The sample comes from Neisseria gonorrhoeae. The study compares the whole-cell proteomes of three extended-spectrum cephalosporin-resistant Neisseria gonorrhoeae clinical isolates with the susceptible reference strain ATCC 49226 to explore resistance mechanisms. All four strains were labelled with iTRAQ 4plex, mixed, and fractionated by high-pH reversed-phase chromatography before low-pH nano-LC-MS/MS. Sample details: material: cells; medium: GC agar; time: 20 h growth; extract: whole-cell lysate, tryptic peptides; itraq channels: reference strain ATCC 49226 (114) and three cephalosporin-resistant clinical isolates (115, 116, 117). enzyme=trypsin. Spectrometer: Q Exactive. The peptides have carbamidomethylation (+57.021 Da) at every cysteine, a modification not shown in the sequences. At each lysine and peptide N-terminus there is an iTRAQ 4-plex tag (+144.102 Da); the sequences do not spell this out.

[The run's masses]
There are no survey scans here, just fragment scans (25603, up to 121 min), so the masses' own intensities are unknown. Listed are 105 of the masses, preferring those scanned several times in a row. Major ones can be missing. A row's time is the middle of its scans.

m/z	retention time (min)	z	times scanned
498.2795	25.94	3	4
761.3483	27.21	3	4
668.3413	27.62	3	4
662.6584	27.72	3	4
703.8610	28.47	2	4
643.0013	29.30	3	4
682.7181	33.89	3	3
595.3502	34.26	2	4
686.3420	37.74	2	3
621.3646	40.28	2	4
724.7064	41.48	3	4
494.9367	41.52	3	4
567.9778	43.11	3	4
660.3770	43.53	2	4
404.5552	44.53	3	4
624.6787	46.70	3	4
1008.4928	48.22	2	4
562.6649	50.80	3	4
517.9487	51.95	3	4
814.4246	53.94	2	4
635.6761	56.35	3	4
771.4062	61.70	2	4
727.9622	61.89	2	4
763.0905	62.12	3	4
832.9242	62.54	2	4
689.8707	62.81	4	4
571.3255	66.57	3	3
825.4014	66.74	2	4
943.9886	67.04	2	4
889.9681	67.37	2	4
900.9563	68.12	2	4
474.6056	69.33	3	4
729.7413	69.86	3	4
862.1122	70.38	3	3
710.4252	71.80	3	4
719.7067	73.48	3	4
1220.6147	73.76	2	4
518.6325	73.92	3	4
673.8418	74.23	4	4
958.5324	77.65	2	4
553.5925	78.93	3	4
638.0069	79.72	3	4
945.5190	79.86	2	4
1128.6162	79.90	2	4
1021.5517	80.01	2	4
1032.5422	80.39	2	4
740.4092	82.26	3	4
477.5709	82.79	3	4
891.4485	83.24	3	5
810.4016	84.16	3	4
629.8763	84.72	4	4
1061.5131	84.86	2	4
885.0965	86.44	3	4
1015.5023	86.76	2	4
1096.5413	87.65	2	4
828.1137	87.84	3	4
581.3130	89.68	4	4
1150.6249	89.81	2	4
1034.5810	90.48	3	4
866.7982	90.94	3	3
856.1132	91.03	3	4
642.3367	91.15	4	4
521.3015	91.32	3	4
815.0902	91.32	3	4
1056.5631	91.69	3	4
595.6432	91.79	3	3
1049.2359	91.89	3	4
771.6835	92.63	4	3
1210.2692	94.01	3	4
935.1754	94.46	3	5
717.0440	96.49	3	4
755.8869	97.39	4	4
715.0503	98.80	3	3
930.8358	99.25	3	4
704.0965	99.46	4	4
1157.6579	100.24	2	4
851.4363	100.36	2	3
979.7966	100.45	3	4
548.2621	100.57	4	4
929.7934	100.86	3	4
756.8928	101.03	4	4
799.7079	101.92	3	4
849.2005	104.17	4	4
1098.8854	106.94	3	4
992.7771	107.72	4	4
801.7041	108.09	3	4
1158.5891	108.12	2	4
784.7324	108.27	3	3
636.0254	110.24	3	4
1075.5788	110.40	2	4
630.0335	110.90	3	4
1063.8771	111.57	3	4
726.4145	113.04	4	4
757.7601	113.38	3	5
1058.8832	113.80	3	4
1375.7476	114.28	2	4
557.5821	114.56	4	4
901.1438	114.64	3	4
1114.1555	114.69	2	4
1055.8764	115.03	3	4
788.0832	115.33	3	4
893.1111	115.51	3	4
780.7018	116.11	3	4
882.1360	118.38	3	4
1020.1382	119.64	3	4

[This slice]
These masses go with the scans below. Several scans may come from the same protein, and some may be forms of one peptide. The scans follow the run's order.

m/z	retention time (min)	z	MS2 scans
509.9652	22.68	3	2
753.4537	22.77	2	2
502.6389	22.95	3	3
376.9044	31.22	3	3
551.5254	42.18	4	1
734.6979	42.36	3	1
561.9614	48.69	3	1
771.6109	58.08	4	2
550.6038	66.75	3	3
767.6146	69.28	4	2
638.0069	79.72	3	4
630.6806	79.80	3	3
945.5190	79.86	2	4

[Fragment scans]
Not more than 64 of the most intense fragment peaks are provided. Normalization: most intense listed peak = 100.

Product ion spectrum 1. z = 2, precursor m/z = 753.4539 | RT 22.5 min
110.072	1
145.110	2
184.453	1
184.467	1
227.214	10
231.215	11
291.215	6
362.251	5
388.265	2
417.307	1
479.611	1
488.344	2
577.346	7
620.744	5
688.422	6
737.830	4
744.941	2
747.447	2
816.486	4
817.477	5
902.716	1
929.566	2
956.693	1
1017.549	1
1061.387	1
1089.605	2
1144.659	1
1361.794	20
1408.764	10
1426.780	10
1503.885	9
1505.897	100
ID: KAAEAGISQAK
Reliability: 99%
From: ATP synthase epsilon chain (atpC, Q5F4Y9)
Ions assigned:
145.110 → whole tag
291.215 → y1
362.251 → y2
417.307 → b1
488.344 → b2
577.346 → y4
688.422 → b4
744.941 → parent-17^2
747.447 → y6
816.486 → b6
929.566 → b7
1089.605 → y10
1144.659 → b9
1505.897 → parent

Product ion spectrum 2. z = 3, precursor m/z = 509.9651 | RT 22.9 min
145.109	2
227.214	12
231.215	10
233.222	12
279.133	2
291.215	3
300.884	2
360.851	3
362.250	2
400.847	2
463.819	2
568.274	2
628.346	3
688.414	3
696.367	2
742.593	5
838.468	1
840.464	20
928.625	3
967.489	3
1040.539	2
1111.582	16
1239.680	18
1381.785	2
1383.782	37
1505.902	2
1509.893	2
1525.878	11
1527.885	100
ID: not identified

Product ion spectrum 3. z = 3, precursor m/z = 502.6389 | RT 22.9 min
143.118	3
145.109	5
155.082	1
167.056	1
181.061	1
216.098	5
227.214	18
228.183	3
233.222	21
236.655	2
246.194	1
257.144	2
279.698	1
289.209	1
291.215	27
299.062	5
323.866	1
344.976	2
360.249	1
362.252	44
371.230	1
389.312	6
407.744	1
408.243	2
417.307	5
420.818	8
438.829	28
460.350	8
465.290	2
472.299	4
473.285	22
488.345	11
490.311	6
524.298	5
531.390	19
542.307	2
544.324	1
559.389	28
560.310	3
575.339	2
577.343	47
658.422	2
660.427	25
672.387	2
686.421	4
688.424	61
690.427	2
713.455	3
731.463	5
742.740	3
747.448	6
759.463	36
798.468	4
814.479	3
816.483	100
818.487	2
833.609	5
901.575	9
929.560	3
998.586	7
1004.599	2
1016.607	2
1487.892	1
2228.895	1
Same neutral mass as scan 1, in a different charge state and at about the same time. Shared peaks include that scan's b2, b4, b6, b7, y1, y2, y4 and y6.
ID: KAAEAGISQAK
Reliability: 99%
From: ATP synthase epsilon chain (atpC, Q5F4Y9)
Ions assigned:
145.109 → whole tag
216.098 → internal SQ
291.215 → y1
362.252 → y2
371.230 → b5-18^2
389.312 → a1
417.307 → b1
460.350 → a2
465.290 → b7^2
472.299 → y3-18
473.285 → y3-17
488.345 → b2
490.311 → y3
531.390 → a3
577.343 → y4
660.427 → a4
688.424 → b4
690.427 → y5
731.463 → a5
747.448 → y6
759.463 → b5
798.468 → b6-18
816.483 → b6
818.487 → y7
901.575 → a7
929.560 → b7
998.586 → b8-18
1016.607 → b8

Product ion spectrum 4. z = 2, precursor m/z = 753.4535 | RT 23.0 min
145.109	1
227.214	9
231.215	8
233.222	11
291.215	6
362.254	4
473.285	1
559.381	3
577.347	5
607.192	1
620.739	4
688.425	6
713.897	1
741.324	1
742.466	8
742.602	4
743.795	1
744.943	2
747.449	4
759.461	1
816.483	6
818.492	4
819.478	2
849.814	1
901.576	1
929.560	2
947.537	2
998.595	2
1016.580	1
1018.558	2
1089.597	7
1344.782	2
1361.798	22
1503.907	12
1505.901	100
The same precursor as scan 1. The peaks in common include scan 1's b4, b6, b7, y1, y2, y4, y6 and y10.
ID: KAAEAGISQAK
Reliability: 99%
From: ATP synthase epsilon chain (atpC, Q5F4Y9)
Ions assigned:
145.109 → whole tag
291.215 → y1
362.254 → y2
473.285 → y3-17
559.381 → b3
577.347 → y4
688.425 → b4
744.943 → parent-17^2
747.449 → y6
759.461 → b5
816.483 → b6
818.492 → y7
901.576 → a7
929.560 → b7
947.537 → y8
998.595 → b8-18
1016.580 → b8
1018.558 → y9
1089.597 → y10
1505.901 → parent

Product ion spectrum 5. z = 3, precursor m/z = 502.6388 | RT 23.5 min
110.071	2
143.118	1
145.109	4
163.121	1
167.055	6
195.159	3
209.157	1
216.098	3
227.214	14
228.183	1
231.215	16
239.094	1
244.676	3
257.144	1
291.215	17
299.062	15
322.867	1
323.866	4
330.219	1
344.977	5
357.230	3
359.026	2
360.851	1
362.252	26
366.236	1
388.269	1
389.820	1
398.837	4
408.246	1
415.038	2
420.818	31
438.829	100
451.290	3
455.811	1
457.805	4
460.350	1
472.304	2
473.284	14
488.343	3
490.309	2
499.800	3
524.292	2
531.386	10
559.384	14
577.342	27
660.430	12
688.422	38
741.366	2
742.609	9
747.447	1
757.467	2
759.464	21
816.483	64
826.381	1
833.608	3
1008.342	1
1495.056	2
Same precursor as scan 3. The peaks in common include scan 3's b4, b5, b6, y1, y2, y3, y4 and y6.
ID: KAAEAGISQAK
Reliability: 99%
From: ATP synthase epsilon chain (atpC, Q5F4Y9)
Ions assigned:
145.109 → whole tag
209.157 → b1^2
216.098 → internal SQ
244.676 → b2^2
291.215 → y1
362.252 → y2
460.350 → a2
473.284 → y3-17
488.343 → b2
490.309 → y3
499.800 → b8-18^2
531.386 → a3
559.384 → b3
577.342 → y4
660.430 → a4
688.422 → b4
747.447 → y6
759.464 → b5
816.483 → b6

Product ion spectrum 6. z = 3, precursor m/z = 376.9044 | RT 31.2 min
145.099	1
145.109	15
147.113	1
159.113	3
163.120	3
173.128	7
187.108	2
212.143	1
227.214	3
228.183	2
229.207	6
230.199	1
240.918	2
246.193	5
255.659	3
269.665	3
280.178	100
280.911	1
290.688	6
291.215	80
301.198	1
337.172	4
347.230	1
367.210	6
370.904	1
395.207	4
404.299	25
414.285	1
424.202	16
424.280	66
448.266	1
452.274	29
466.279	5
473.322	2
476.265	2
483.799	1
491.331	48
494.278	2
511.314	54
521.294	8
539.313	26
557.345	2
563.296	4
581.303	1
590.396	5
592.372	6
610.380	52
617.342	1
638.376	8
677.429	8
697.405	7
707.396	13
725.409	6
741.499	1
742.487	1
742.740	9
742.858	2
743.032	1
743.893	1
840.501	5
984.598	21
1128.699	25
ID: not identified

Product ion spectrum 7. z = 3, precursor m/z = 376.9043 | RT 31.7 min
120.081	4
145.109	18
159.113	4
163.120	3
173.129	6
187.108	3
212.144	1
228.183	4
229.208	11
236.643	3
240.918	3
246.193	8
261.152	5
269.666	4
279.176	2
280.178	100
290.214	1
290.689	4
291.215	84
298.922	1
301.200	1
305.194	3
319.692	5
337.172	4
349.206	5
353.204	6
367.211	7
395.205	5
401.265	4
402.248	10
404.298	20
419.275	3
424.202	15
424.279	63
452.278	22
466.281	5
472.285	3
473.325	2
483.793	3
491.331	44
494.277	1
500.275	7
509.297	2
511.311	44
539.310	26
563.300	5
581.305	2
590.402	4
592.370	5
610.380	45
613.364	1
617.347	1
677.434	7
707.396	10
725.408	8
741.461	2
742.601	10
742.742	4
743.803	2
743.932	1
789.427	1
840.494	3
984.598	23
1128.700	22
ID: no confident match

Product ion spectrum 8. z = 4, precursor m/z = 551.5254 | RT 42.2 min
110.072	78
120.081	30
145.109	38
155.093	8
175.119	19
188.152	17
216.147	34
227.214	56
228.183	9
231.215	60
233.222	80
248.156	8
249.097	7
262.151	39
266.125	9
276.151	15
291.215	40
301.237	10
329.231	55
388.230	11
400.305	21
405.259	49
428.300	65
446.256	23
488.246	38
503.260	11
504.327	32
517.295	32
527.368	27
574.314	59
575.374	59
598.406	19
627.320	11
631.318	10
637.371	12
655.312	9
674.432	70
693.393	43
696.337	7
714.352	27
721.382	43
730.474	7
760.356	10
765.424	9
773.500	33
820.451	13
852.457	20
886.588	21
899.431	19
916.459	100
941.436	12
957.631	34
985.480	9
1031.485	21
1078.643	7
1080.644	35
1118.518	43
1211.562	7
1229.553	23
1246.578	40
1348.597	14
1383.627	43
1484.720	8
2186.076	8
ID: MLGAGFVHQSN[+0.9840]GQSRPESR
Reliability: 99%
From: Phospholipase A1 (E8M63_09580, A0AAX2TPC9)
Ions assigned:
110.072 → H immonium
120.081 → F immonium
145.109 → whole tag
175.119 → y1
248.156 → a1
262.151 → y2
276.151 → b1
446.256 → b3
488.246 → y4
517.295 → b4
574.314 → b5
627.320 → y5-17
714.352 → y6-17
721.382 → b6
820.451 → b7
899.431 → y8-17
916.459 → y8
1031.485 → y9
1118.518 → y10
1229.553 → y11-17
1246.578 → y11
1383.627 → y12

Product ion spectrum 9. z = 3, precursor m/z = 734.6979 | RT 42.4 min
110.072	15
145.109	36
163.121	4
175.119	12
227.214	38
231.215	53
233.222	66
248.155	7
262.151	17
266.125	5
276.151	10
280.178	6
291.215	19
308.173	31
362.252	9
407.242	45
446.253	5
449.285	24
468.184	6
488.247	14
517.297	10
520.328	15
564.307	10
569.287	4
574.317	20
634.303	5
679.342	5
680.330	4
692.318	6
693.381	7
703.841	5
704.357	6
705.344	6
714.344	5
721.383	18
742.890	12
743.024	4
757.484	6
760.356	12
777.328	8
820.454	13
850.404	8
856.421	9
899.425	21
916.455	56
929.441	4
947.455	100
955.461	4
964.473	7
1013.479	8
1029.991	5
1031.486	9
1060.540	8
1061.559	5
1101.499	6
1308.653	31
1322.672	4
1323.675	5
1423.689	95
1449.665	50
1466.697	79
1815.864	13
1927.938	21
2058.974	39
Against scan 8, the neutral mass is about 1.00 Da lighter. Shared peaks include scan 8's b4, b5, b6, b7, y1, y2, y4 and y8.
ID: MLGAGFVHQSNGQSRPESR
Reliability: 90%
From: Phospholipase A1 (E8M63_09580, A0AAX2TPC9)
Ions assigned:
110.072 → H immonium
145.109 → whole tag
175.119 → y1
248.155 → a1
262.151 → y2
276.151 → b1
446.253 → b3
488.247 → y4
517.297 → b4
574.317 → b5
721.383 → b6
820.454 → b7
899.425 → y8-17
916.455 → y8
955.461 → y18-17^2
1013.479 → y9-17
Likely interfering peptide: YVIPGNDDSAK/2 at m/z 733.89, with y1 291.215, y2 362.252, b2 407.242, y3 449.285, b3 520.328, y5 679.342, y7 850.404, y8 947.455, y9 1060.540

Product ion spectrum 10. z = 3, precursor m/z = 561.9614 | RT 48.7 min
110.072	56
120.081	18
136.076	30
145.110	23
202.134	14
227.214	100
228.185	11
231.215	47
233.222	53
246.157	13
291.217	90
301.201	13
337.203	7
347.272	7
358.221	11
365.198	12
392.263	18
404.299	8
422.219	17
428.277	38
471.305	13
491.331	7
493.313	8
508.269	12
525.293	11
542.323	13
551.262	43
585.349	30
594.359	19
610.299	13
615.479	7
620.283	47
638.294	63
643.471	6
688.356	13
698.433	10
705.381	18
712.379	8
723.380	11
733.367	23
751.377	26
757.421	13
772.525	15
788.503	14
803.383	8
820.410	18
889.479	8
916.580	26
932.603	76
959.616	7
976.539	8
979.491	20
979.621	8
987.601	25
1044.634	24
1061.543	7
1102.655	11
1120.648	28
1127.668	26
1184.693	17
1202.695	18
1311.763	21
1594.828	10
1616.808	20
ID: GYGESLIDYNHK
Reliability: 90%
From: Phospholipase A1 (E8M63_09580, A0AAX2TPC9)
Ions assigned:
110.072 → H immonium
136.076 → Y immonium
145.110 → whole tag
202.134 → b1
291.217 → y1
337.203 → a2
365.198 → b2
422.219 → b3
428.277 → y2
525.293 → y3-17
542.323 → y3
551.262 → b4
610.299 → a5
620.283 → b5-18
638.294 → b5
688.356 → y4-17
705.381 → y4
723.380 → a6
733.367 → b6-18
751.377 → b6
803.383 → y5-17
820.410 → y5
979.491 → b8

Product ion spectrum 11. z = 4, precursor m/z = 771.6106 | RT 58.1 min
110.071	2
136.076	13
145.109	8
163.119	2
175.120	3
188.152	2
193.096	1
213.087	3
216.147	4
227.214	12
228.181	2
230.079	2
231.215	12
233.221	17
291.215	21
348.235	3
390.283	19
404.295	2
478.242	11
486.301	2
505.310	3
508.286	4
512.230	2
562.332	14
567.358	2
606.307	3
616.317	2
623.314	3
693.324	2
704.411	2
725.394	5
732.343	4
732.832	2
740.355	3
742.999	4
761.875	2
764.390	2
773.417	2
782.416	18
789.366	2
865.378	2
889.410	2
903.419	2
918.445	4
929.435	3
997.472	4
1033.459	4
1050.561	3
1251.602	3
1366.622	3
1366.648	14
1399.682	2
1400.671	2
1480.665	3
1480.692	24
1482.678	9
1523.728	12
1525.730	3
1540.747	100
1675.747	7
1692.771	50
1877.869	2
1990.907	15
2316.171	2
ID: AFDQSGDKNDNPDIADYM[+15.9949]GYGDVK
Reliability: 99%
From: Phospholipase A1 (E8M63_09580, A0AAX2TPC9)
Ions assigned:
136.076 → Y immonium
145.109 → whole tag
188.152 → a1
213.087 → internal PD
216.147 → b1
230.079 → internal ND
291.215 → y1
390.283 → y2
478.242 → b3
505.310 → y3
562.332 → y4
606.307 → b4
616.317 → internal KNDN
693.324 → b5
725.394 → y5
732.343 → b6-18
740.355 → y17^3
782.416 → y6
789.366 → b12^2
865.378 → b7
1366.648 → b10
1480.692 → b11
1675.747 → b13-17
1692.771 → b13

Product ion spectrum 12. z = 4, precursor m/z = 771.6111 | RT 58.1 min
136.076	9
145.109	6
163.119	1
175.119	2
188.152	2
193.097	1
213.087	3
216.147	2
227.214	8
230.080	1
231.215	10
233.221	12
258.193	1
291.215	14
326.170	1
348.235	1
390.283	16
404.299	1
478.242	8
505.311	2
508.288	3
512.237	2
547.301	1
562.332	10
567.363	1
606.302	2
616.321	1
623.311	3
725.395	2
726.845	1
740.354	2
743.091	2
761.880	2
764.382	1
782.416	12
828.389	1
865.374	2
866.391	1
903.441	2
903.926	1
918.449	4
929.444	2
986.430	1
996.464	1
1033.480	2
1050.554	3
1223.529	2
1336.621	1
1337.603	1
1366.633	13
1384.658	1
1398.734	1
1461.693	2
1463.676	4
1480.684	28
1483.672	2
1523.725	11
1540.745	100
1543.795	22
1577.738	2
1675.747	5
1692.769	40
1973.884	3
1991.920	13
Same precursor as scan 11 and at about the same time. Recurring here: scan 11's b13, y1, y2, y3, y4, y5, y6 and y17^3.
ID: AFDQSGDKNDNPDIADYM[+15.9949]GYGDVK
Reliability: 99%
From: Phospholipase A1 (E8M63_09580, A0AAX2TPC9)
Ions assigned:
136.076 → Y immonium
145.109 → whole tag
188.152 → a1
213.087 → internal PD
216.147 → b1
291.215 → y1
326.170 → internal PDI
390.283 → y2
478.242 → b3
505.311 → y3
512.237 → internal PDIAD
562.332 → y4
606.302 → b4
616.321 → internal KNDN
725.395 → y5
740.354 → y17^3
782.416 → y6
865.374 → b7
929.444 → y7
996.464 → b16^2
1463.676 → b11-17
1480.684 → b11
1577.738 → b12
1675.747 → b13-17
1692.769 → b13
1991.920 → b16

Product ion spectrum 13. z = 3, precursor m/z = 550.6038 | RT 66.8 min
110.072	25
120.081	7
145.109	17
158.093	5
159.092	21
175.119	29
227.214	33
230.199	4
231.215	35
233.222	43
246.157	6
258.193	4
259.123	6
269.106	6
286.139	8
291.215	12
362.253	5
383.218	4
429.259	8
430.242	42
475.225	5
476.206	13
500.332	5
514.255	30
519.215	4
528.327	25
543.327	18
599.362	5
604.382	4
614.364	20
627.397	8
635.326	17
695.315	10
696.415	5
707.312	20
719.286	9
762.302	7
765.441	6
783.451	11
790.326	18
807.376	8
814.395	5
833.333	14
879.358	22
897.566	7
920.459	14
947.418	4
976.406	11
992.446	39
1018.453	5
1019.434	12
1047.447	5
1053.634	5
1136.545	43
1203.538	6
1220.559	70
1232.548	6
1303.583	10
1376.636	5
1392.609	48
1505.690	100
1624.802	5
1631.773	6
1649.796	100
ID: none found

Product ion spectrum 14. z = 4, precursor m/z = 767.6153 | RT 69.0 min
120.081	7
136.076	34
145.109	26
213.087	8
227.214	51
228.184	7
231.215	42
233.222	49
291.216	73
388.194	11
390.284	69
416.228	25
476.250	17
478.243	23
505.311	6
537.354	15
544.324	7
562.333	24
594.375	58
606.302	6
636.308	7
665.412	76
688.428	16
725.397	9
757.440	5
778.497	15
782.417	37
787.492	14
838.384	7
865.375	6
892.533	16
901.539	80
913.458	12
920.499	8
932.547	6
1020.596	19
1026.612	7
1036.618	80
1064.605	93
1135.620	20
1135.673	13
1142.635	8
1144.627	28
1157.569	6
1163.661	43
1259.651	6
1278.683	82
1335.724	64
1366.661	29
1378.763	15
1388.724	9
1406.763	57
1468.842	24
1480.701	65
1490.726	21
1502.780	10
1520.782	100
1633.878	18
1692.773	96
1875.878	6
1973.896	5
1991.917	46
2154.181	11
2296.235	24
Against scan 11, this peptide measures about 15.98 Da lighter. Shared peaks include that scan's b11, b13, y1, y2, y3, y4, y5 and y6.
ID: AFDQSGDKNDNPDIADYMGYGDVK
Reliability: 99%
From: Phospholipase A1 (E8M63_09580, A0AAX2TPC9)
Ions assigned:
120.081 → F immonium
136.076 → Y immonium
145.109 → whole tag
291.216 → y1
390.284 → y2
478.243 → b3
505.311 → y3
544.324 → y4-18
562.333 → y4
606.302 → b4
725.397 → y5
782.417 → y6
838.384 → b13-17^2
865.375 → b7
913.458 → y7
1366.661 → b10
1480.701 → b11
1692.773 → b13
1973.896 → b16-18
1991.917 → b16

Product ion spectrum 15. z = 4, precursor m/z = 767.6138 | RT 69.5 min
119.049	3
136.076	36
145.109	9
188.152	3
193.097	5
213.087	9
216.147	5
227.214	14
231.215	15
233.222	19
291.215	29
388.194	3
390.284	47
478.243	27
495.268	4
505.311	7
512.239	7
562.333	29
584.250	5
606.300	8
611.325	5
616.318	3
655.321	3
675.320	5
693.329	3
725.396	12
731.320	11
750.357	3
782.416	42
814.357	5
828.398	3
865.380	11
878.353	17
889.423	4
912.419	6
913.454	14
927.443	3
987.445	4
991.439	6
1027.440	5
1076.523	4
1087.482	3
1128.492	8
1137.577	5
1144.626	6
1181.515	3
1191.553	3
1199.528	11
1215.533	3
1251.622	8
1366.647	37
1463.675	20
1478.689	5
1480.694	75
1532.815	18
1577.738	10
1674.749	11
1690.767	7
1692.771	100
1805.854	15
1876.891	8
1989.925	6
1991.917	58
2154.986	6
Same precursor as scan 14. Recurring here: that scan's b16, y1, y2, y3, y4, y5, y6 and y7.
ID: AFDQSGDKNDNPDIADYMGYGDVK
Reliability: 99%
From: Phospholipase A1 (E8M63_09580, A0AAX2TPC9)
Ions assigned:
136.076 → Y immonium
145.109 → whole tag
188.152 → a1
213.087 → internal PD
216.147 → b1
291.215 → y1
390.284 → y2
478.243 → b3
505.311 → y3
512.239 → internal PDIAD
562.333 → y4
606.300 → b4
616.318 → internal KNDN
675.320 → b5-18
693.329 → b5
725.396 → y5
750.357 → b6
782.416 → y6
865.380 → b7
913.454 → y7
1076.523 → y8
1137.577 → b8
1191.553 → y9
1251.622 → b9
1366.647 → b10
1463.675 → b11-17
1480.694 → b11
1577.738 → b12
1674.749 → b13-18
1692.771 → b13
1805.854 → b14
1876.891 → b15
1991.917 → b16
2154.986 → b17
Likely interfering peptide: M[+15.9949]EYFM[+15.9949]LLATDGEDVHEAR/3 at m/z 768.35, with b3 584.250, y5 611.325, b4 731.320, b5 878.353, y8 912.419, b6 991.439, y9 1027.440, y10 1128.492, y11 1199.528

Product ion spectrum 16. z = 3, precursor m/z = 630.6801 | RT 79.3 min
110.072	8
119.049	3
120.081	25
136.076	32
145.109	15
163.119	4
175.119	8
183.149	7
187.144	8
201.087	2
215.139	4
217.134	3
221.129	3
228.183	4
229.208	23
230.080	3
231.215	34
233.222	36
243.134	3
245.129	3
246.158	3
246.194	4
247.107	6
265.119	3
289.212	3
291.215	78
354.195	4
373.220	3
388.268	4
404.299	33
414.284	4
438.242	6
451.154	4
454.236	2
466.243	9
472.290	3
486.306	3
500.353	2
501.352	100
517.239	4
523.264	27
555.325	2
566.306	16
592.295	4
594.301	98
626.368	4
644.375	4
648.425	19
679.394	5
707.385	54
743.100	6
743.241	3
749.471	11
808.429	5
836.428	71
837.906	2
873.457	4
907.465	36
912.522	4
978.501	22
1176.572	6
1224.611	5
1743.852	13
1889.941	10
ID: TGYGAIEAAYTFPIK
Reliability: 99%
From: Phospholipase A1 (E8M63_09580, A0AAX2TPC9)
Ions assigned:
120.081 → F immonium
136.076 → Y immonium
145.109 → whole tag
201.087 → internal EA
215.139 → internal IE-28
217.134 → internal FP-28
243.134 → internal IE
245.129 → internal FP
246.158 → b1
247.107 → internal YT-18
265.119 → internal YT
291.215 → y1
404.299 → y2
466.243 → b3
501.352 → y3
523.264 → b4
566.306 → a5
594.301 → b5
648.425 → y4
679.394 → a6
707.385 → b6
749.471 → y5
808.429 → a7
836.428 → b7
907.465 → b8
978.501 → b9
1224.611 → b11-18

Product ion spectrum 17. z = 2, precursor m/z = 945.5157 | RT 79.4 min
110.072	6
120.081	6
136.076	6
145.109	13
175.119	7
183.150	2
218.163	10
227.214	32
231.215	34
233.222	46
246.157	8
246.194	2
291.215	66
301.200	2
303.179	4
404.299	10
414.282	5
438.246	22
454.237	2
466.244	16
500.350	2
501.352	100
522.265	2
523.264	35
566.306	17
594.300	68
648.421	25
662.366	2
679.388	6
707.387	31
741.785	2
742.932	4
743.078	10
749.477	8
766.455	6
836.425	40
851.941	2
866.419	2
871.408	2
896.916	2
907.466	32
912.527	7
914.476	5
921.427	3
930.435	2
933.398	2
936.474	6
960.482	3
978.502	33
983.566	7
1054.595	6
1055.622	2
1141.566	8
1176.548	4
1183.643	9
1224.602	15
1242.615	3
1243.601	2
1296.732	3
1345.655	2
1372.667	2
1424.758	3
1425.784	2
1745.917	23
Same neutral mass as scan 16, in a different charge state and at about the same time. The peaks in common include that scan's b6, b7, b8, b9, y1, y2, y3 and y4.
ID: TGYGAIEAAYTFPIK
Reliability: 99%
From: Phospholipase A1 (E8M63_09580, A0AAX2TPC9)
Ions assigned:
120.081 → F immonium
136.076 → Y immonium
145.109 → whole tag
218.163 → a1
246.157 → b1
291.215 → y1
303.179 → b2
404.299 → y2
438.246 → a3
466.244 → b3
501.352 → y3
523.264 → b4
566.306 → a5
594.300 → b5
648.421 → y4
679.388 → a6
707.387 → b6
836.425 → b7
907.466 → b8
912.527 → y6
978.502 → b9
983.566 → y7
1141.566 → b10
1183.643 → y9
1224.602 → b11-18
1242.615 → b11
1296.732 → y10

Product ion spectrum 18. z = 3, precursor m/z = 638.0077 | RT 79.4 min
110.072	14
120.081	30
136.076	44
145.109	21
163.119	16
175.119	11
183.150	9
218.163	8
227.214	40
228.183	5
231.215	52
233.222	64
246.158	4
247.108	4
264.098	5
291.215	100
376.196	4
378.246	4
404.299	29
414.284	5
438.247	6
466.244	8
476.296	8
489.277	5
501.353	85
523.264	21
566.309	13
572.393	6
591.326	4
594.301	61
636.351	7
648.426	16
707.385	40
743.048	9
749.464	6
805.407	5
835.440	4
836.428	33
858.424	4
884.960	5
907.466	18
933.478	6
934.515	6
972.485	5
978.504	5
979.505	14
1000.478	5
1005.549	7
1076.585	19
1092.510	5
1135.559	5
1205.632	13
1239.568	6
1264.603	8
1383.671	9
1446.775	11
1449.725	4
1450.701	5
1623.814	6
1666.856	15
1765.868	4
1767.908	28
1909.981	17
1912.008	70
ID: none found

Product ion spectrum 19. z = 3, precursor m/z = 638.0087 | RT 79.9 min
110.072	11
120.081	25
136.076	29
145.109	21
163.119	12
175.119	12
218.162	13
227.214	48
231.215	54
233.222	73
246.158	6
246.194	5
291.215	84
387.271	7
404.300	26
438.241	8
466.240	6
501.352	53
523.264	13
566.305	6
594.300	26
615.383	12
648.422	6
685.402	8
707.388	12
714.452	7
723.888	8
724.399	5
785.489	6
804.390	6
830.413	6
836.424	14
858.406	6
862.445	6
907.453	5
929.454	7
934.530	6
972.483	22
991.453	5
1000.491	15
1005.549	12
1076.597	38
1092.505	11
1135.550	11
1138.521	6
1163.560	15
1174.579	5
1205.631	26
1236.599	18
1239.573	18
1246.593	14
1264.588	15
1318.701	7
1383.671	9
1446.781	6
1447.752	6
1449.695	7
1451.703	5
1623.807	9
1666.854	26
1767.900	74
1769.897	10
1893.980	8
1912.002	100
ID: unidentified

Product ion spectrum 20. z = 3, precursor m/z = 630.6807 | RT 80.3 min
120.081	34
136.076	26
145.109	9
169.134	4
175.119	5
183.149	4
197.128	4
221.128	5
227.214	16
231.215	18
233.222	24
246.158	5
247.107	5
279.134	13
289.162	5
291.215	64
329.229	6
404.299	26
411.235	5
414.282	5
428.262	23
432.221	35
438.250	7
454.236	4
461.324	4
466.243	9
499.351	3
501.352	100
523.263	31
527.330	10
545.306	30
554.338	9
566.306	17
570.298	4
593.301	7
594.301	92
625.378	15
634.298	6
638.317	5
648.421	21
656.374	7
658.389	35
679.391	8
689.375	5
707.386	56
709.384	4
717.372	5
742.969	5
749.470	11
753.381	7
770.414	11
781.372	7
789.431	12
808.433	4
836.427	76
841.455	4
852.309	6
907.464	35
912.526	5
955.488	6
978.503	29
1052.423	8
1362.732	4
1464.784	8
The same precursor as scan 16. Shared peaks include that scan's b7, b8, b9, y1, y2, y3, y4 and y5.
ID: TGYGAIEAAYTFPIK
Reliability: 99%
From: Phospholipase A1 (E8M63_09580, A0AAX2TPC9)
Ions assigned:
120.081 → F immonium
136.076 → Y immonium
145.109 → whole tag
246.158 → b1
291.215 → y1
404.299 → y2
438.250 → a3
466.243 → b3
501.352 → y3
523.263 → b4
566.306 → a5
594.301 → b5
648.421 → y4
679.391 → a6
689.375 → b6-18
707.386 → b6
749.470 → y5
808.433 → a7
836.427 → b7
907.464 → b8
912.526 → y6
978.503 → b9

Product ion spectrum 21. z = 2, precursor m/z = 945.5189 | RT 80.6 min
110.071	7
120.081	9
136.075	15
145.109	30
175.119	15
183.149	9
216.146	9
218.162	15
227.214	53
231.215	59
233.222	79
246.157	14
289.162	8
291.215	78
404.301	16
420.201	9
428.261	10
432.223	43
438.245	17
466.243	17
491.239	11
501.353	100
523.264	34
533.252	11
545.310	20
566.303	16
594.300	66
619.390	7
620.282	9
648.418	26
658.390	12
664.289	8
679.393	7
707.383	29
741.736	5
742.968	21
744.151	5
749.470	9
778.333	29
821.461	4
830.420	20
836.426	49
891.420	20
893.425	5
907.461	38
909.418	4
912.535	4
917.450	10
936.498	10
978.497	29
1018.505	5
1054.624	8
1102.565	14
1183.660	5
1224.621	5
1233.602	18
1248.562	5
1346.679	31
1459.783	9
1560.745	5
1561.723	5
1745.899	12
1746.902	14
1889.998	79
Same neutral mass as scan 20, at another charge and at about the same time. Shared peaks include that scan's b8, b9, y1, y2, y3, y4, y5 and y6.
ID: TGYGAIEAAYTFPIK
Reliability: 99%
From: Phospholipase A1 (E8M63_09580, A0AAX2TPC9)
Ions assigned:
120.081 → F immonium
136.075 → Y immonium
145.109 → whole tag
218.162 → a1
246.157 → b1
291.215 → y1
404.301 → y2
438.245 → a3
466.243 → b3
501.353 → y3
523.264 → b4
566.303 → a5
594.300 → b5
648.418 → y4
679.393 → a6
707.383 → b6
749.470 → y5
836.426 → b7
907.461 → b8
912.535 → y6
936.498 → parent-18^2
978.497 → b9
1054.624 → y8
1183.660 → y9
1224.621 → b11-18
Likely interfering peptide: MEAGMNLYGNDMDDDTSPLEAGMGR/3 at m/z 945.40, with y1 175.119, y4 420.201, y5 491.239, b4 533.252, y6 620.282, b5 664.289, b6 778.333, y8 830.420, b7 891.420, y9 917.450, y10 1018.505, y12 1248.562

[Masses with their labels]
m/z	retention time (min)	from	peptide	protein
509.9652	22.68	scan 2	unassigned	-
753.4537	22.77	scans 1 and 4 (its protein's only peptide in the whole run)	KAAEAGISQAK	atpC (rests on one peptide)
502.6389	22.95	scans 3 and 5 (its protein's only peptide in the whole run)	KAAEAGISQAK	atpC (rests on one peptide)
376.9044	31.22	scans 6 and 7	unassigned	-
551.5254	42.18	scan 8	MLGAGFVHQSN[+0.9840]GQSRPESR	Phospholipase A1 (A0AAX2TPC9)
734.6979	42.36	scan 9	MLGAGFVHQSNGQSRPESR	Phospholipase A1 (A0AAX2TPC9)
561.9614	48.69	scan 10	GYGESLIDYNHK	Phospholipase A1 (A0AAX2TPC9)
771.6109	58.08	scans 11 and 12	AFDQSGDKNDNPDIADYM[+15.9949]GYGDVK	Phospholipase A1 (A0AAX2TPC9)
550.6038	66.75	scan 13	unassigned	-
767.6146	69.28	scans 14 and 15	AFDQSGDKNDNPDIADYMGYGDVK	Phospholipase A1 (A0AAX2TPC9)
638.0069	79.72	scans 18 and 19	unassigned	-
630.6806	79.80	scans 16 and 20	TGYGAIEAAYTFPIK	Phospholipase A1 (A0AAX2TPC9)
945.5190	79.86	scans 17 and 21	TGYGAIEAAYTFPIK	Phospholipase A1 (A0AAX2TPC9)

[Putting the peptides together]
- Scans 8, 9, 10, 11, 12, 14, 15, 16, 17, 20 and 21: 4 peptides of Phospholipase A1 (E8M63_09580, A0AAX2TPC9). These scans cover residues 241-259, 285-308, 329-343 and 355-366 of its 382 residues.